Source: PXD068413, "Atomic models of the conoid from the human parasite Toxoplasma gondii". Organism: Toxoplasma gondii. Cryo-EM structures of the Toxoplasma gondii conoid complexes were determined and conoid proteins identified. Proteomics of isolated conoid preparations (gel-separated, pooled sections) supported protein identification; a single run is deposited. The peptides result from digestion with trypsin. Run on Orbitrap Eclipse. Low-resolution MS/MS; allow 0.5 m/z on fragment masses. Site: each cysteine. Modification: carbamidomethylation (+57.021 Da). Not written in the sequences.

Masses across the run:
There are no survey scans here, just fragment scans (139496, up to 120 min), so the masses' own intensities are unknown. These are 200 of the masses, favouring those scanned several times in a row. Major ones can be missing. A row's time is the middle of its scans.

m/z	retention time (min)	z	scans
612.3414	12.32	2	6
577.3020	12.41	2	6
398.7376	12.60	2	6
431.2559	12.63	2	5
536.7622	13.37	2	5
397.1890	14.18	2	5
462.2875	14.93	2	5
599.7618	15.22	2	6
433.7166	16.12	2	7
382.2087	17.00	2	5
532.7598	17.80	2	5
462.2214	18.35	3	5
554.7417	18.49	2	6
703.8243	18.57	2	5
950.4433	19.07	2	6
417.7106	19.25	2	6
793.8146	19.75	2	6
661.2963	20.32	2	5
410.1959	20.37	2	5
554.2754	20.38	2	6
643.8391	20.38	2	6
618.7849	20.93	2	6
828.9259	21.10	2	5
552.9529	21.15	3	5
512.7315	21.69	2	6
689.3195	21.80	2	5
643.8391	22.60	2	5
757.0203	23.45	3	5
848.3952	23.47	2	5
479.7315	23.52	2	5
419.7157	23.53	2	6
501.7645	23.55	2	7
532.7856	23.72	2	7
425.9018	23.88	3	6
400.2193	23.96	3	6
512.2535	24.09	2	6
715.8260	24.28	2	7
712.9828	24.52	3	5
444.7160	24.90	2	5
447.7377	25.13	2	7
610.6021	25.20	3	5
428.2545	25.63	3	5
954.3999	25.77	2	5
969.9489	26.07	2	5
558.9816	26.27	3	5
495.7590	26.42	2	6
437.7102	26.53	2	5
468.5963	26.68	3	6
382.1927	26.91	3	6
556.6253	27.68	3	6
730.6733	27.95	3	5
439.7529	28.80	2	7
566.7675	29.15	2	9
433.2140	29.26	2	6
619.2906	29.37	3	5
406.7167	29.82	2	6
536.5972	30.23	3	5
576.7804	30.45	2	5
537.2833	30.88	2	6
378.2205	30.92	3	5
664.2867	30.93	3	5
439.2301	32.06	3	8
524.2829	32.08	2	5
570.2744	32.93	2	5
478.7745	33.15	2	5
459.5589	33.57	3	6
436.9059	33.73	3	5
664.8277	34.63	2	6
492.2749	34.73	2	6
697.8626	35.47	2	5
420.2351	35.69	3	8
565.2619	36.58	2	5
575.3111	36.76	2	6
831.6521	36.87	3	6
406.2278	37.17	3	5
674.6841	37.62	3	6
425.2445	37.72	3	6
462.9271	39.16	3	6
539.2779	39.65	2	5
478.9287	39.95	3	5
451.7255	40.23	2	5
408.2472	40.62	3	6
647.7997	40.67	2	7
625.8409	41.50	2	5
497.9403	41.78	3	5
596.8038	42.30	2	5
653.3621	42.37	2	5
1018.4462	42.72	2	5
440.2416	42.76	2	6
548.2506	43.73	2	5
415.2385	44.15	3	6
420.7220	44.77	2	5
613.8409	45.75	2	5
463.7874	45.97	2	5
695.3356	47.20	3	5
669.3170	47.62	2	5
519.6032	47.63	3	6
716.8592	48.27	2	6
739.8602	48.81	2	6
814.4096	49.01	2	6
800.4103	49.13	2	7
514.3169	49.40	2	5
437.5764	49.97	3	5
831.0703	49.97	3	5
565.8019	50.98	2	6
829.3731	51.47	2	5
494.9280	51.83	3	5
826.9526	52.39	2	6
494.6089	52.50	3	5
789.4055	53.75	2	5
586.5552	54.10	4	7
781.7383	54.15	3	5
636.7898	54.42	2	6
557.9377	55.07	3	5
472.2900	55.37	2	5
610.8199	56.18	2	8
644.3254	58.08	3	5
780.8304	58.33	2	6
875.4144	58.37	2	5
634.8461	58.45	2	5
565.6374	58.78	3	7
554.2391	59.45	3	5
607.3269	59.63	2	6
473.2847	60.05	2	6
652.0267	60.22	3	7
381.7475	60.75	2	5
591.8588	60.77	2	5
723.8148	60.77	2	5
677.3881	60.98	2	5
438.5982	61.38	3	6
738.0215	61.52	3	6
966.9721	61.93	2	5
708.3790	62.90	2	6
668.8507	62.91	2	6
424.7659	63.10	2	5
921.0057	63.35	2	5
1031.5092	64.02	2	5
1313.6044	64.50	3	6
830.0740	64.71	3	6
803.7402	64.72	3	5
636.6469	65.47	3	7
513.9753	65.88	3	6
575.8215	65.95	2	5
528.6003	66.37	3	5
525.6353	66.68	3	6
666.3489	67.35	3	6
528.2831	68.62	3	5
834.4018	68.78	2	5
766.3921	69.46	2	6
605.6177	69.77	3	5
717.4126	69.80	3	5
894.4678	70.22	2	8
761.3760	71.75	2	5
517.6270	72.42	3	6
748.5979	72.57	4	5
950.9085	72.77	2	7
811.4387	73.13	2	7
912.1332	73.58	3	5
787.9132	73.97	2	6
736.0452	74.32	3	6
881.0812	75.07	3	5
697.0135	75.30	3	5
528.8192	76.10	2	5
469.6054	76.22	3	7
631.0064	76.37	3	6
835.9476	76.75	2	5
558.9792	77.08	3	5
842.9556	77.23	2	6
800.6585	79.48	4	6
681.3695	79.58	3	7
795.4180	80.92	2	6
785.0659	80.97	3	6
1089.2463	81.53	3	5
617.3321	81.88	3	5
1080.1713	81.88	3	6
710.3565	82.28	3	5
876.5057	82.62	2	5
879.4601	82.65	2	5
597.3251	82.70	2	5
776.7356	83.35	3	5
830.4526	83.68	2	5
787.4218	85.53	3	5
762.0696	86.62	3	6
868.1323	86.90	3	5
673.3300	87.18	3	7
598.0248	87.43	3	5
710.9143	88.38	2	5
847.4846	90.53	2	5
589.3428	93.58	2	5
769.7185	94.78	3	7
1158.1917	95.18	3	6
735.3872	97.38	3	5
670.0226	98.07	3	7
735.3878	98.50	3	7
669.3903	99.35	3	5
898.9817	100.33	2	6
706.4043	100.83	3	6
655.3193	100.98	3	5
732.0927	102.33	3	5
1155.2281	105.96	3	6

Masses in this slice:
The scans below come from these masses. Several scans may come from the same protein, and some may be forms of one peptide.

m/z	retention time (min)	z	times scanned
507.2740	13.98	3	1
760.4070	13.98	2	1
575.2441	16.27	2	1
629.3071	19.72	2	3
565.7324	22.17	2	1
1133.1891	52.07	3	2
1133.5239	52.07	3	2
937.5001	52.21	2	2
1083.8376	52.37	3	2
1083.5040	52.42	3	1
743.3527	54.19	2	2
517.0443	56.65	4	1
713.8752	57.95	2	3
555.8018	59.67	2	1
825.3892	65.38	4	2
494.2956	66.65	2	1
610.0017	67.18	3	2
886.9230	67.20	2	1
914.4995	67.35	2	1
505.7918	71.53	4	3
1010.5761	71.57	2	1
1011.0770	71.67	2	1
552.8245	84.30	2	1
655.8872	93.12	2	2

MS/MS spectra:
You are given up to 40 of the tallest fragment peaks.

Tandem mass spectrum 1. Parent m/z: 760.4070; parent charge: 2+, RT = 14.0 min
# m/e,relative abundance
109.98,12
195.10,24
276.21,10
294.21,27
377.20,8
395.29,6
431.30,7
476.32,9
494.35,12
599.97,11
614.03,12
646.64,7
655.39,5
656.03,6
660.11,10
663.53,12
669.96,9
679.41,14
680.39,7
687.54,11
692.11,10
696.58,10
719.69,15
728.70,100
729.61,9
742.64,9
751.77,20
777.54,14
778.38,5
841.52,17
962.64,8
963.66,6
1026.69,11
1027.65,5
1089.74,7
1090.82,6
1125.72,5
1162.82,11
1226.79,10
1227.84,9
Peptide: HGVTVGKPAIEHM(+15.99)K - 99%
Protein: Inhibitor of cysteine protease 1 (TGME49_257380, A0A125YGF0)
Annotated peaks: 195.10 b2 | 276.21 b3-H2O or y2-H2O | 294.21 y2 or b3 | 377.20 b4-H2O | 395.29 b4 | 431.30 y3 | 476.32 b5-H2O | 494.35 b5 | 614.03 y11++ or b12++ | 655.39 y5-H2O | 663.53 y12++ | 679.41 b7 | 680.39 b7 M+1 | 687.54 b13++ | 692.11 y13++ | 751.77 prec-H2O++ | 841.52 y7 | 1026.69 y9 | 1027.65 y9 M+1 | 1089.74 b11 | 1090.82 b11 M+1 | 1125.72 y10 | 1226.79 y11 or b12

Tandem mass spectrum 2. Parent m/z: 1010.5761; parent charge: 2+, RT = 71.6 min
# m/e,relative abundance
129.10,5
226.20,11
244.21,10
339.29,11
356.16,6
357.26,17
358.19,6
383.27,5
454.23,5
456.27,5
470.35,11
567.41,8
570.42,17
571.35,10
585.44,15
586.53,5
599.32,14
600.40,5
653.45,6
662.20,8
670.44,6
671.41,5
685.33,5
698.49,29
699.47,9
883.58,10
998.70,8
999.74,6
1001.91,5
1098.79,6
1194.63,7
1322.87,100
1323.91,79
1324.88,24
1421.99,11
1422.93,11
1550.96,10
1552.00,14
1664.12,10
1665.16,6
Peptide: DKIIEVPQVDVVDAVRPK - 99%
Protein: Alveolin domain containing intermediate filament IMC6 (IMC6, S8F8Q1)
Annotated peaks: 129.10 y1-H2O | 226.20 b2-H2O or y2-H2O | 244.21 b2 or y2 | 339.29 b3-H2O | 357.26 b3 | 358.19 b3 M+1 | 383.27 y3-NH3 | 470.35 b4 | 570.42 y5 | 599.32 b5 | 600.40 b5 M+1 | 662.20 y12++ | 670.44 a6 | 685.33 y6 | 698.49 b6 | 699.47 b6 M+1 | 883.58 y8 | 998.70 y9 | 999.74 y9 M+1 | 1322.87 y12 | 1323.91 y12 M+1 | 1421.99 y13 | 1422.93 a13 | 1550.96 y14 | 1664.12 y15 | 1665.16 y15 M+1

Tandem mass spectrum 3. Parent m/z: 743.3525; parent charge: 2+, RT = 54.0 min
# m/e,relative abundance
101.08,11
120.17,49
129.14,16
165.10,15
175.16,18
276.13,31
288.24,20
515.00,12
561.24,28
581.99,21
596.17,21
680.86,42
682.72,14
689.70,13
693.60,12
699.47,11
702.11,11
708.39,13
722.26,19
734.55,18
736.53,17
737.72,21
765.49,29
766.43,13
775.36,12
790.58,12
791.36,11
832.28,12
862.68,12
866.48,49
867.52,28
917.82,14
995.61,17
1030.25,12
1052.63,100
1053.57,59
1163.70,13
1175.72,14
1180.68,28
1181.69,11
Peptide: ASFQGETGFGSLER - 99%
Protein: Transmembrane protein (TGME49_243290, A0A125YMA5)
Annotated peaks: 120.17 immonium F | 175.16 y1 | 288.24 b3-H2O | 561.24 y5 | 581.99 y11-H2O++ | 708.39 y6 | 734.55 prec-H2O++ | 765.49 y7 | 766.43 y7 M+1 | 866.48 y8 | 867.52 y8 M+1 | 995.61 y9 | 1052.63 y10 | 1053.57 y10 M+1 | 1163.70 y11-NH3 | 1180.68 y11 | 1181.69 y11 M+1

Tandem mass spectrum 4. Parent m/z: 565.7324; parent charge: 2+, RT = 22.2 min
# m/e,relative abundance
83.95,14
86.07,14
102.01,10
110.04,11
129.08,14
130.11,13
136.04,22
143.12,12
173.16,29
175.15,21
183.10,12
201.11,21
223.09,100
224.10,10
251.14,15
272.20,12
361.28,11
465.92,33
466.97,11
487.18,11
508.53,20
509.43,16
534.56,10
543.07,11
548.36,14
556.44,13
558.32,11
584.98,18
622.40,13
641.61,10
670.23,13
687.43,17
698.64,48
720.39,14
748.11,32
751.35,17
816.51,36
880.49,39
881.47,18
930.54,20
Peptide: SYEENM(+15.99)WR - 99%
Protein: Alveolin domain containing intermediate filament IMC6 (IMC6, S8F8Q1)
Annotated peaks: 136.04 immonium Y | 175.15 y1 | 223.09 a2 | 251.14 b2 | 361.28 y2 | 508.53 y3 | 622.40 y4 | 751.35 y5 | 880.49 y6 | 881.47 y6 M+1

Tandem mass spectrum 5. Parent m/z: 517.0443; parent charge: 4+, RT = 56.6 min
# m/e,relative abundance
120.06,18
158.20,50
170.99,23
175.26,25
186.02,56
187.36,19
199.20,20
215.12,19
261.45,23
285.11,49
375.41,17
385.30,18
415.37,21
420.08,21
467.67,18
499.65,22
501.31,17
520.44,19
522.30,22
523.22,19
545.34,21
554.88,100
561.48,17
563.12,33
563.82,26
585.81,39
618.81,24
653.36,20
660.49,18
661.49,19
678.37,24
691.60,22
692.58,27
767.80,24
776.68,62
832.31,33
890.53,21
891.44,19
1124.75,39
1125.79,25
Peptide: unassigned

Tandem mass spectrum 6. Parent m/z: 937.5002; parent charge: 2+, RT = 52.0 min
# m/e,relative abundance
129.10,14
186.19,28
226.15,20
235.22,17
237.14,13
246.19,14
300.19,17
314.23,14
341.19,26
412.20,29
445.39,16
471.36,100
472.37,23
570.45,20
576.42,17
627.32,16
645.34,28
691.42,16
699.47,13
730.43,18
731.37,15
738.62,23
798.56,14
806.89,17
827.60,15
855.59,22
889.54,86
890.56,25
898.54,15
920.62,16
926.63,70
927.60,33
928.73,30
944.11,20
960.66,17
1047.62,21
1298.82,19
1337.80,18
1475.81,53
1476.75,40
Peptide: YVGKQEEIEVEVPQVK - 99%
Protein: Alveolin domain containing intermediate filament IMC6 (IMC6, S8F8Q1)
Annotated peaks: 129.10 y1-H2O | 235.22 a2 | 246.19 y2 | 471.36 y4 | 472.37 y4 M+1 | 570.45 y5 | 576.42 b5 | 699.47 y6 | 798.56 y7 | 927.60 y8 | 1298.82 y11

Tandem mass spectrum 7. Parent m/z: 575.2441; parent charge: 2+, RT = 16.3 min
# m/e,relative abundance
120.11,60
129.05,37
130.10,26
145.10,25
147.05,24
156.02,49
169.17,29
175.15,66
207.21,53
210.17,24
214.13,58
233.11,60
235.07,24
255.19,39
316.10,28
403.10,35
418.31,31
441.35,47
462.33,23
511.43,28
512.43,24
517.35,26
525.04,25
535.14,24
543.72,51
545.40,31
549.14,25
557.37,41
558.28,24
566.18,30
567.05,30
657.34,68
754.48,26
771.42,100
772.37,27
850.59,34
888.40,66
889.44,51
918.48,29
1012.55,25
Peptide: GSSFNSEGEVH - 99%
Protein: Alveolin domain containing intermediate filament IMC6 (IMC6, S8F8Q1)
Annotated peaks: 120.11 immonium F | 145.10 b2 | 156.02 y1 | 214.13 b3-H2O | 255.19 y2 | 441.35 y4 | 566.18 prec-H2O++ | 567.05 prec-NH3++ | 657.34 y6 | 771.42 y7 | 772.37 y7 M+1 | 918.48 y8

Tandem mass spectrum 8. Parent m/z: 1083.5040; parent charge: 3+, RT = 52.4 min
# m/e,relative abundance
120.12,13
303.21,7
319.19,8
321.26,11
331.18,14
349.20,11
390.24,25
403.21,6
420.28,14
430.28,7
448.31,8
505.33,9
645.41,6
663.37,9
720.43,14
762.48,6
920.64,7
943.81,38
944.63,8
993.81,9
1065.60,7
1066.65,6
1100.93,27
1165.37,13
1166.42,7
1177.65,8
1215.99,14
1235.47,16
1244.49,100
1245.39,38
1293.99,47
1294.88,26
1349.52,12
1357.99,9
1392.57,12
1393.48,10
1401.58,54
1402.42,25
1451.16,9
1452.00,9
Peptide: GGSFVSQVGTESQVPRPAATDEQAEGSADAGDK - 99%
Protein: Alveolin domain containing intermediate filament IMC6 (IMC6, S8F8Q1)
Annotated peaks: 120.12 immonium F | 319.19 y3 | 321.26 a4 | 331.18 b4-H2O | 349.20 b4 | 390.24 y4 | 420.28 a5 | 430.28 b5-H2O | 448.31 b5 | 505.33 y5 | 663.37 y7 or b7 | 720.43 y8 | 762.48 b8 | 943.81 y19++ | 1100.93 y22++ or b22++ | 1165.37 y23++ or b23++ | 1177.65 y12 | 1215.99 y24++ | 1235.47 y25-H2O++ or y25-NH3++ | 1244.49 y25++ | 1293.99 y26++ or b26++ | 1357.99 y27++ | 1392.57 y28-H2O++ or y28-NH3++ | 1401.58 y28++ | 1451.16 y29++

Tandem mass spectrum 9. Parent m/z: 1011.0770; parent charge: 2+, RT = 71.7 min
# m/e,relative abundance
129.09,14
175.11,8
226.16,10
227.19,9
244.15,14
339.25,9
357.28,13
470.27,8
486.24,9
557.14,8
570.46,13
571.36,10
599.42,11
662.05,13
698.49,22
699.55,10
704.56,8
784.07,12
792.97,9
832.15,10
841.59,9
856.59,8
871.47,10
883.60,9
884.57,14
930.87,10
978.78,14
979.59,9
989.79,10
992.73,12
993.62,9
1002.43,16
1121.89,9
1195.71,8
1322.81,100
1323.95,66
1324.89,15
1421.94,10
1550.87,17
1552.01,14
Peptide: DKIIEVPQVDVVDAVRPK at M+1 - 90%
Protein: Alveolin domain containing intermediate filament IMC6 (IMC6, S8F8Q1)
Annotated peaks: 129.09 y1-H2O | 226.16 b2-H2O | 244.15 b2 or y2 | 339.25 b3-H2O | 357.28 b3 | 470.27 b4 | 570.46 y5 | 599.42 b5 | 662.05 y12++ | 698.49 b6 | 699.55 b6 M+1 | 883.60 y8 | 1322.81 y12 | 1323.95 y12 M+1 | 1421.94 y13 | 1550.87 y14 | 1552.01 y14 M+1

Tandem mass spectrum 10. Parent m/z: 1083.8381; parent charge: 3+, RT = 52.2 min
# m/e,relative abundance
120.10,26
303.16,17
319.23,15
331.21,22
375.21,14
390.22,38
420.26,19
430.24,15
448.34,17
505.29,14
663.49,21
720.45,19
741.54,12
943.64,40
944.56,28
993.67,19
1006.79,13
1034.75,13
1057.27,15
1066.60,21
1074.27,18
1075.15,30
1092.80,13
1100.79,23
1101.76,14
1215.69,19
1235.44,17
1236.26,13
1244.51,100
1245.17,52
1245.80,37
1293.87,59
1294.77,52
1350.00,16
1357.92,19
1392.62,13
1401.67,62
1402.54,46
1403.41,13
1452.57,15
Peptide: GGSFVSQVGTESQVPRPAATDEQAEGSADAGDK at M+1 - 80%
Protein: Alveolin domain containing intermediate filament IMC6 (IMC6, S8F8Q1), if the peptide is right
Annotated peaks: 120.10 immonium F | 319.23 y3 | 331.21 b4-H2O | 390.22 y4 | 420.26 a5 | 430.24 b5-H2O | 448.34 b5 | 505.29 y5 | 663.49 y7 or b7 | 720.45 y8 | 943.64 y19++ | 1057.27 y21++ | 1100.79 y22++ | 1215.69 y24++ | 1235.44 y25-H2O++ | 1244.51 y25++ | 1293.87 y26++ or b26++ | 1357.92 y27++

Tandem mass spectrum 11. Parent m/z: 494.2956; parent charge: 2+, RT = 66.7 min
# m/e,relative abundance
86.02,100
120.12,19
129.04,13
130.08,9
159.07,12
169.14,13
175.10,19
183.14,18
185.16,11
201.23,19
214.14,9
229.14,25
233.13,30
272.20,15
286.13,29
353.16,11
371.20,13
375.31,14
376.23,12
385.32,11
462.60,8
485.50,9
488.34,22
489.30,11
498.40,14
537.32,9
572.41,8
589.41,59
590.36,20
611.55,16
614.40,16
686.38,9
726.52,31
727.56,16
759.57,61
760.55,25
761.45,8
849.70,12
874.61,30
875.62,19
Peptide: LDGLTLLSR - 99%
Protein: Transmembrane protein (TGME49_243290, A0A125YMA5)
Annotated peaks: 175.10 y1 | 201.23 a2 | 229.14 b2 | 286.13 b3 | 375.31 y3 | 485.50 prec-H2O++ | 488.34 y4 | 572.41 y5-NH3 | 589.41 y5 | 590.36 y5 M+1 | 726.52 b7 | 727.56 b7 M+1 | 759.57 y7 | 760.55 y7 M+1 | 874.61 y8 | 875.62 y8 M+1

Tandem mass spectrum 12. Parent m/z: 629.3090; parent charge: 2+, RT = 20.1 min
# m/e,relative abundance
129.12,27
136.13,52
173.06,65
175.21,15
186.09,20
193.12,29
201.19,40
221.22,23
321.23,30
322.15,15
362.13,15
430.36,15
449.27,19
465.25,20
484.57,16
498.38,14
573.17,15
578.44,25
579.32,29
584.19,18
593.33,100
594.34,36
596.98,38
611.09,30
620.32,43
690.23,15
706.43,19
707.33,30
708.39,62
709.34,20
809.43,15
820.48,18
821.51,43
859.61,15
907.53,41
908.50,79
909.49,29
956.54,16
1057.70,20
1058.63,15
Peptide: TVTFTDPPHDK - 99%
Protein: Inhibitor of cysteine protease 1 (TGME49_257380, A0A125YGF0)
Annotated peaks: 129.12 y1-H2O | 173.06 a2 | 201.19 b2 | 449.27 b4 | 593.33 y5 | 594.34 y5 M+1 | 620.32 prec-H2O++ | 708.39 y6 | 709.34 y6 M+1 | 809.43 y7 | 859.61 b8 | 956.54 y8

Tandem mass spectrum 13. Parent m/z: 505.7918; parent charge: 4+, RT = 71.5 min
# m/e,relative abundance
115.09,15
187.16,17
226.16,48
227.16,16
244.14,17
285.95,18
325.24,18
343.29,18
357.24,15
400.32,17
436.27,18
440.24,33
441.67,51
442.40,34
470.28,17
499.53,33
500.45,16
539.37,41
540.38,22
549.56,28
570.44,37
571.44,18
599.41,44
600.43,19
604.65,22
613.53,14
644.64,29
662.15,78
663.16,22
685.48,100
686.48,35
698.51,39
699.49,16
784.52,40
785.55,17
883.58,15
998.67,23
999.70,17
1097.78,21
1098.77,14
The same neutral mass as scan 2, in a different charge state and at about the same time. The peaks in common include scan 2's b4, b5, b6, y5, y6, y8, y9 and y12++.
Peptide: DKIIEVPQVDVVDAVRPK - 98%
Protein: Alveolin domain containing intermediate filament IMC6 (IMC6, S8F8Q1)
Annotated peaks: 226.16 b2-H2O or y2-H2O | 244.14 b2 or y2 | 285.95 y5++ | 343.29 y6++ | 357.24 b3 | 400.32 y3 | 441.67 y12+++ | 442.40 y8++ or a4 | 470.28 b4 | 499.53 y4 | 549.56 y10++ | 570.44 y5 | 599.41 b5 | 600.43 b5 M+1 | 604.65 y11-H2O++ | 613.53 y11++ | 662.15 y12++ | 685.48 y6 | 686.48 y6 M+1 | 698.51 b6 | 699.49 b6 M+1 | 784.52 y7 | 785.55 y7 M+1 | 883.58 y8 | 998.67 y9 | 999.70 y9 M+1 | 1097.78 y10 | 1098.77 y10 M+1

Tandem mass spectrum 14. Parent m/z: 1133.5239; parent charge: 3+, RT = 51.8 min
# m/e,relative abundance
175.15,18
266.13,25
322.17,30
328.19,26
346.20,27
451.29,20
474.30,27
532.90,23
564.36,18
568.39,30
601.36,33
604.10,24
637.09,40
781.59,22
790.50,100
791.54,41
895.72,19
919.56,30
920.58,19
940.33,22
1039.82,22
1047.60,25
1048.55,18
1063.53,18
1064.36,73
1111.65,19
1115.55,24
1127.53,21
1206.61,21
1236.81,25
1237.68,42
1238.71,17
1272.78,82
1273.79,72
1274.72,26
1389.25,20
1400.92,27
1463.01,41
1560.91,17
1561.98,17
Peptide: AHHQFAEENAALCGAGTACGAPQKEPEIEFR at M+2 - 98%
Protein: Alveolin domain containing intermediate filament IMC6 (IMC6, S8F8Q1)
Annotated peaks: 175.15 y1 | 322.17 y2 | 328.19 b3-H2O | 346.20 b3 | 451.29 y3 | 474.30 b4 | 532.90 b9++ | 564.36 y4 | 568.39 b10++ | 604.10 b11++ | 637.09 y10++ | 790.50 y6 | 791.54 y6 M+1 | 895.72 y16++ | 919.56 y7 | 920.58 y7 M+1 | 1039.82 y19++ | 1047.60 y8 | 1048.55 y8 M+1 | 1064.36 b9 | 1111.65 b22++ | 1206.61 b11 | 1272.78 y10 | 1273.79 y10 M+1 | 1400.92 y12 | 1560.91 y13 | 1561.98 y13 M+1

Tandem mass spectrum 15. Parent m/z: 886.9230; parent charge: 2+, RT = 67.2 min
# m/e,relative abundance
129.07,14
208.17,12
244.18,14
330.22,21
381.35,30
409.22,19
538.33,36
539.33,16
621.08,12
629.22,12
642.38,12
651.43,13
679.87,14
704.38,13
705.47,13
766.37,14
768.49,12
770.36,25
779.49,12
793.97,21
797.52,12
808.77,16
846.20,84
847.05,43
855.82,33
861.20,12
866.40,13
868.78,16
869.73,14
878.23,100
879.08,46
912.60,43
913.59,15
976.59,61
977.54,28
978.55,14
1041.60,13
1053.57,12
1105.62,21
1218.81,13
Peptide: QPSLELEPLAEDEM(+15.99)R - 90%
Protein: Inhibitor of cysteine protease 1 (TGME49_257380, A0A125YGF0)
Annotated peaks: 208.17 b2-H2O | 409.22 b4-NH3 | 538.33 b5-NH3 | 539.33 b5-NH3 M+1 | 651.43 b6-NH3 | 766.37 y6 | 779.49 b7-H2O | 797.52 b7 | 878.23 prec-H2O++ | 976.59 y8 | 977.54 y8 M+1 | 1105.62 y9 | 1218.81 y10

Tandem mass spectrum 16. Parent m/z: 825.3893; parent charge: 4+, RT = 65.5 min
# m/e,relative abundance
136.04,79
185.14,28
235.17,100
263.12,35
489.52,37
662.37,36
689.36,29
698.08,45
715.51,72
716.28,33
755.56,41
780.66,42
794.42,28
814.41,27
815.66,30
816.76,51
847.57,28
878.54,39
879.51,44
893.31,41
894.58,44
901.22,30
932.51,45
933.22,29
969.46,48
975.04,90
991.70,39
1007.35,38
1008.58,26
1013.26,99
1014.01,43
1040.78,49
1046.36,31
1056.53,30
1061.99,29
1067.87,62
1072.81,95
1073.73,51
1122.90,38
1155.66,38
Peptide: VYNQGVEHEVPVM(+15.99)QINADHEDFDVEQIK - 90%
Protein: Alveolin domain containing intermediate filament IMC6 (IMC6, S8F8Q1)
Annotated peaks: 136.04 immonium Y | 235.17 a2 | 263.12 b2 | 715.51 y18+++ | 780.66 y13++ | 878.54 y7 | 901.22 y15++ | 932.51 y24+++ | 1013.26 y26+++ | 1056.53 b9 | 1072.81 y18++ | 1155.66 b10

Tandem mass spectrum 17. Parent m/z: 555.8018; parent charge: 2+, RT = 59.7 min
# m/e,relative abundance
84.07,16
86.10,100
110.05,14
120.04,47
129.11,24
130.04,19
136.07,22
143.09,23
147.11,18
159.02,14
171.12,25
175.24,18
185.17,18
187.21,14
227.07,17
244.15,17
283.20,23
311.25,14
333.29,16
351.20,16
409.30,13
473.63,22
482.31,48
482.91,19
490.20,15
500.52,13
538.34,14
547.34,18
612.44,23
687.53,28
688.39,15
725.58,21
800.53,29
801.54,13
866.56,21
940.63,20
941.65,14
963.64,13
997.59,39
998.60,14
Peptide: IGSQINFGFK - 85%
Protein: Large ribosomal subunit protein uL2c (rpl2, Q9MTE5)
Annotated peaks: 120.04 immonium F | 129.11 y1-H2O | 143.09 a2 | 147.11 y1 | 171.12 b2 | 333.29 y3-H2O | 351.20 y3 | 482.31 b5-NH3 | 612.44 y5 | 725.58 y6 | 800.53 b8-NH3 | 801.54 b8-NH3 M+1 | 940.63 y8 | 941.65 y8 M+1 | 997.59 y9 | 998.60 y9 M+1

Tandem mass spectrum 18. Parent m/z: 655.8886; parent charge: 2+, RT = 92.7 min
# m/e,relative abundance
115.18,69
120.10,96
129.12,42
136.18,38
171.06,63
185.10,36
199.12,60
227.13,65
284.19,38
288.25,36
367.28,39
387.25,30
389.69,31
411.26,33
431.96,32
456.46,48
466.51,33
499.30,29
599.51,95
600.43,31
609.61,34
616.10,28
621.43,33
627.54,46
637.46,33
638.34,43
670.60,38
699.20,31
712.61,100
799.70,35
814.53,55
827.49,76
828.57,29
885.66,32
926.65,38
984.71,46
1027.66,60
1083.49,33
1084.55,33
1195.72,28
Peptide: GLLTVDLPDLVR - 99%
Protein: Cyclin-dependent kinases regulatory subunit (TGME49_219832, S8FZB9)
Annotated peaks: 171.06 b2 | 284.19 b3 | 367.28 b4-H2O | 387.25 y3 | 466.51 b5-H2O | 599.51 y5 or b6 | 627.54 y11++ | 712.61 y6 | 827.49 y7 | 828.57 y7 M+1 | 926.65 y8 | 1027.66 y9

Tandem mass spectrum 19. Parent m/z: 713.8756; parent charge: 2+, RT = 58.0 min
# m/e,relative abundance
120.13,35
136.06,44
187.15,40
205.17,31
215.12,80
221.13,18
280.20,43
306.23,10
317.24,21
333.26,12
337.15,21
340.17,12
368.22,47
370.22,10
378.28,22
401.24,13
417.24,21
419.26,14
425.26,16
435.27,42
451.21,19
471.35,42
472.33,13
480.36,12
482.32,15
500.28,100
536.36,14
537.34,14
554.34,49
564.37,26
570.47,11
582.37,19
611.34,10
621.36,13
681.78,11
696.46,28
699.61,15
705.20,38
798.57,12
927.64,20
Against scan 6, this peptide measures about 447.25 Da lighter. Recurring here: that scan's y4, y5, y6, y7 and y8.
Peptide: QEEIEVEVPQVK - 90%
Protein: Alveolin domain containing intermediate filament IMC6 (IMC6, S8F8Q1)
Annotated peaks: 370.22 b3-NH3 | 471.35 y4 | 482.32 b4-H2O | 500.28 b4 | 570.47 y5 | 611.34 b5-H2O | 699.61 y6 | 705.20 prec-H2O++ | 798.57 y7 | 927.64 y8

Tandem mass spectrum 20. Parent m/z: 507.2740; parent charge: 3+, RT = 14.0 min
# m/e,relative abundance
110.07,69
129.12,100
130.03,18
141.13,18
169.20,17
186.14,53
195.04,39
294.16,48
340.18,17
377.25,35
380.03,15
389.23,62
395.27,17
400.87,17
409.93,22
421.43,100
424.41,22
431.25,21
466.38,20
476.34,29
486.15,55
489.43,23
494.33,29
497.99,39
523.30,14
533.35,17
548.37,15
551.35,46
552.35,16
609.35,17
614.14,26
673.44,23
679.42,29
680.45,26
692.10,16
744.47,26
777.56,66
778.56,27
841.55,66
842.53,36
Same neutral mass as scan 1, in a different charge state and at about the same time. The peaks in common include that scan's b2, b4, b5, b7, y3, y7 and y13++.
Peptide: HGVTVGKPAIEHM(+15.99)K - 99%
Protein: Inhibitor of cysteine protease 1 (TGME49_257380, A0A125YGF0)
Annotated peaks: 110.07 immonium H | 129.12 y1-H2O | 195.04 b2 | 294.16 y2 or b3 | 340.18 b7++ | 377.25 b4-H2O | 395.27 b4 | 409.93 y11+++ or b12+++ | 421.43 y7++ | 424.41 b9++ | 431.25 y3 | 476.34 b5-H2O or y8-H2O++ | 494.33 b5 | 523.30 a6 | 533.35 b6-H2O | 551.35 b6 | 552.35 b6 M+1 | 614.14 y11++ or b12++ | 673.44 y5 | 679.42 b7 | 692.10 y13++ | 744.47 y6 | 841.55 y7 | 842.53 y7 M+1

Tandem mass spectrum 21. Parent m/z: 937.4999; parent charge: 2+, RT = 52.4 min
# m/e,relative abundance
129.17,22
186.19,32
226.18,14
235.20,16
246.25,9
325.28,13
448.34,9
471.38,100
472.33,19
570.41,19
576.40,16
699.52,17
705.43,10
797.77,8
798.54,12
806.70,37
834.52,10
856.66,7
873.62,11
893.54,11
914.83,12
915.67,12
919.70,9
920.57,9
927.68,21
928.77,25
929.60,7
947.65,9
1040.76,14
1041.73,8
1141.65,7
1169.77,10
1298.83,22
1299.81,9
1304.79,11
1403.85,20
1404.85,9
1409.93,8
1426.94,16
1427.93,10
The same precursor as scan 6 and at about the same time. Shared peaks include scan 6's b5, y2, y4, y5, y6, y7, y8 and y11.
Peptide: YVGKQEEIEVEVPQVK - 99%
Protein: Alveolin domain containing intermediate filament IMC6 (IMC6, S8F8Q1)
Annotated peaks: 129.17 y1-H2O | 235.20 a2 | 246.25 y2 | 448.34 b4 | 471.38 y4 | 472.33 y4 M+1 | 570.41 y5 | 576.40 b5 | 699.52 y6 | 705.43 b6 | 797.77 y14-H2O++ | 798.54 y7 | 806.70 y14++ | 834.52 b7 | 927.68 y8 | 928.77 prec-H2O++ | 947.65 b8 | 1040.76 y9 | 1041.73 y9 M+1 | 1169.77 y10 | 1298.83 y11 | 1299.81 y11 M+1 | 1304.79 b11 | 1403.85 b12 | 1404.85 b12 M+1 | 1409.93 y12-NH3 | 1426.94 y12 | 1427.93 y12 M+1

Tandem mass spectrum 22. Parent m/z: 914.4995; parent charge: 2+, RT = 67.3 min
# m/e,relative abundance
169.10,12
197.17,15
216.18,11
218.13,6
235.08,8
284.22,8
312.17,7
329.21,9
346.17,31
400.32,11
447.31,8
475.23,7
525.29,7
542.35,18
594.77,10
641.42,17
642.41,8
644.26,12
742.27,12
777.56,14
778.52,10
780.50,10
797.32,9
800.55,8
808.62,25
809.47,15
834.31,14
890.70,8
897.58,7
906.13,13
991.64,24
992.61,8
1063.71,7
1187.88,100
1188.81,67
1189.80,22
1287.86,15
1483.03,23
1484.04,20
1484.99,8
Peptide: CGQPVVPVPVIQEIHR - 90%
Protein: Alveolin domain containing intermediate filament IMC6 (IMC6, S8F8Q1)
Annotated peaks: 218.13 b2 | 312.17 y2 | 329.21 b3-NH3 | 346.17 b3 | 525.29 b5-NH3 | 542.35 b5 | 594.77 y10++ | 641.42 b6 | 642.41 b6 M+1 | 644.26 y11++ | 742.27 y13++ | 777.56 y6-H2O | 991.64 y8 | 992.61 y8 M+1 | 1187.88 y10 | 1188.81 y10 M+1 | 1483.03 y13 | 1484.04 y13 M+1

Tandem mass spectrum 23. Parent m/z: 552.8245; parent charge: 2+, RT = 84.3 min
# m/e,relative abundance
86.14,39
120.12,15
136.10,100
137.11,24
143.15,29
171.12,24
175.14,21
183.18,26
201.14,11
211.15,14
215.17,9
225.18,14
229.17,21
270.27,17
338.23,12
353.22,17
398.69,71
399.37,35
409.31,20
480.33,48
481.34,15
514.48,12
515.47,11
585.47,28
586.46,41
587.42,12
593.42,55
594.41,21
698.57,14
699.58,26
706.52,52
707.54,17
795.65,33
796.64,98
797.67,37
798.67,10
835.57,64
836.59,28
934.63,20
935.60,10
Peptide: GLVELLAAYR - 99%
Protein: Transmembrane protein (TGME49_243290, A0A125YMA5)
Annotated peaks: 86.14 immonium L/I | 136.10 immonium Y | 143.15 a2 | 171.12 b2 | 175.14 y1 | 270.27 b3 | 338.23 y2 | 399.37 b4 | 409.31 y3 | 480.33 y4 | 481.34 y4 M+1 | 593.42 y5 | 594.41 y5 M+1 | 706.52 y6 | 707.54 y6 M+1 | 835.57 y7 | 836.59 y7 M+1 | 934.63 y8 | 935.60 y8 M+1

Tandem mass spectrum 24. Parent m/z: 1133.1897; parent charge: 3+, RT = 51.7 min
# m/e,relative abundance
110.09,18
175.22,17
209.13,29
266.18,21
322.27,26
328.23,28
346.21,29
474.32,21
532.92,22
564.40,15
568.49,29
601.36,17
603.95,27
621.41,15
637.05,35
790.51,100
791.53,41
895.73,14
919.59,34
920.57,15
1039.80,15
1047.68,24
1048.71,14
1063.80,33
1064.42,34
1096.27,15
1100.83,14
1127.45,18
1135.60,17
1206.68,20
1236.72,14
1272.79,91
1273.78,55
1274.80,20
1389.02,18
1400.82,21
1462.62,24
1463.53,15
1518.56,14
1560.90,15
Peptide: AHHQFAEENAALCGAGTACGAPQKEPEIEFR at M+1 - 99%
Protein: Alveolin domain containing intermediate filament IMC6 (IMC6, S8F8Q1)
Annotated peaks: 110.09 immonium H | 175.22 y1 | 209.13 b2 | 322.27 y2 | 328.23 b3-H2O | 346.21 b3 | 474.32 b4 | 532.92 b9++ | 564.40 y4 | 568.49 b10++ | 603.95 b11++ | 621.41 b5 | 637.05 y10++ | 790.51 y6 | 791.53 y6 M+1 | 895.73 y16++ | 919.59 y7 | 920.57 y7 M+1 | 1039.80 y19++ | 1047.68 y8 | 1048.71 y8 M+1 | 1063.80 y29+++ | 1064.42 b9 | 1096.27 y20++ | 1135.60 b10 | 1206.68 b11 | 1272.79 y10 | 1273.78 y10 M+1 | 1389.02 y26++ | 1400.82 y12 | 1462.62 y27++ or b13-NH3 | 1560.90 y13

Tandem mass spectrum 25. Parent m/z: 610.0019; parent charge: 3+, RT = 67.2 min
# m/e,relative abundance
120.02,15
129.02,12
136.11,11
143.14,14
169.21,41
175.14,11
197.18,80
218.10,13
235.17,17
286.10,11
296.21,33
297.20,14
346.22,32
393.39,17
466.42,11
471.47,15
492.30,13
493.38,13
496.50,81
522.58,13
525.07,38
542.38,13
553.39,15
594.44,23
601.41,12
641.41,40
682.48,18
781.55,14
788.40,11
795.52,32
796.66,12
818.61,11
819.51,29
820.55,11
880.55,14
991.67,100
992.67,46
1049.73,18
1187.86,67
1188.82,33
Same neutral mass as scan 22, at another charge and at about the same time. The peaks in common include scan 22's b2, b3, b5, b6, y8, y10 and y10++.
Peptide: CGQPVVPVPVIQEIHR - 99%
Protein: Alveolin domain containing intermediate filament IMC6 (IMC6, S8F8Q1)
Annotated peaks: 175.14 y1 | 218.10 b2 | 346.22 b3 | 496.50 y8++ | 542.38 b5 | 594.44 y10++ | 641.41 b6 | 682.48 y5 | 795.52 y6 | 796.66 y6 M+1 | 818.61 b15-H2O++ | 819.51 b8-H2O | 820.55 b8-H2O M+1 | 991.67 y8 | 992.67 y8 M+1 | 1187.86 y10 | 1188.82 y10 M+1

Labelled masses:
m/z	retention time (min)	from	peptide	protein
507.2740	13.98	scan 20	HGVTVGKPAIEHM(+15.99)K	Inhibitor of cysteine protease 1 (A0A125YGF0)
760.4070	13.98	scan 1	HGVTVGKPAIEHM(+15.99)K	Inhibitor of cysteine protease 1 (A0A125YGF0)
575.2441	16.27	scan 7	GSSFNSEGEVH	IMC6
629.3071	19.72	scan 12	TVTFTDPPHDK	Inhibitor of cysteine protease 1 (A0A125YGF0)
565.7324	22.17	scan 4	SYEENM(+15.99)WR	IMC6
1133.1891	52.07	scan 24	AHHQFAEENAALCGAGTACGAPQKEPEIEFR at M+1	IMC6
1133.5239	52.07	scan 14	AHHQFAEENAALCGAGTACGAPQKEPEIEFR at M+2	IMC6
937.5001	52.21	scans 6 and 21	YVGKQEEIEVEVPQVK	IMC6
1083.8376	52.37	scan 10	GGSFVSQVGTESQVPRPAATDEQAEGSADAGDK at M+1 (uncertain)	IMC6, if the peptide is right
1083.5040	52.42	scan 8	GGSFVSQVGTESQVPRPAATDEQAEGSADAGDK	IMC6
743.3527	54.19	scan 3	ASFQGETGFGSLER	Transmembrane protein (A0A125YMA5)
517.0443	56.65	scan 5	unassigned	-
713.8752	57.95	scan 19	QEEIEVEVPQVK	IMC6
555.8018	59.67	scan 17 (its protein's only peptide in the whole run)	IGSQINFGFK	rpl2 (rests on one peptide)
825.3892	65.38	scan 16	VYNQGVEHEVPVM(+15.99)QINADHEDFDVEQIK	IMC6
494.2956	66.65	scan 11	LDGLTLLSR	Transmembrane protein (A0A125YMA5)
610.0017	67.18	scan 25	CGQPVVPVPVIQEIHR	IMC6
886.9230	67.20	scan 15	QPSLELEPLAEDEM(+15.99)R	Inhibitor of cysteine protease 1 (A0A125YGF0)
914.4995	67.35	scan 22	CGQPVVPVPVIQEIHR	IMC6
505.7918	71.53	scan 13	DKIIEVPQVDVVDAVRPK	IMC6
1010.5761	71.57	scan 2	DKIIEVPQVDVVDAVRPK	IMC6
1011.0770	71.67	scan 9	DKIIEVPQVDVVDAVRPK at M+1	IMC6
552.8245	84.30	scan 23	GLVELLAAYR	Transmembrane protein (A0A125YMA5)
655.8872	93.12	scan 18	GLLTVDLPDLVR	Cyclin-dependent kinases regulatory subunit (S8FZB9)

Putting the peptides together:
- Scans 1, 12, 15 and 20: 3 peptides of Inhibitor of cysteine protease 1 (TGME49_257380, A0A125YGF0). These scans cover residues 81-91, 133-147 and 157-170 of its 218 residues.
- Scans 2, 4, 6, 7, 8, 9, 13, 14, 16, 19, 21, 22, 24 and 25: 9 peptides of Alveolin domain containing intermediate filament IMC6 (IMC6, S8F8Q1). These scans cover residues 107-114, 125-140, 142-187, 221-236, 347-377, 397-429 and 434-444 of its 444 residues. Scan 10 may belong here too.
- Scans 3, 11 and 23: 3 peptides of Transmembrane protein (TGME49_243290, A0A125YMA5). These scans cover residues 147-156, 198-211 and 600-608 of its 633 residues.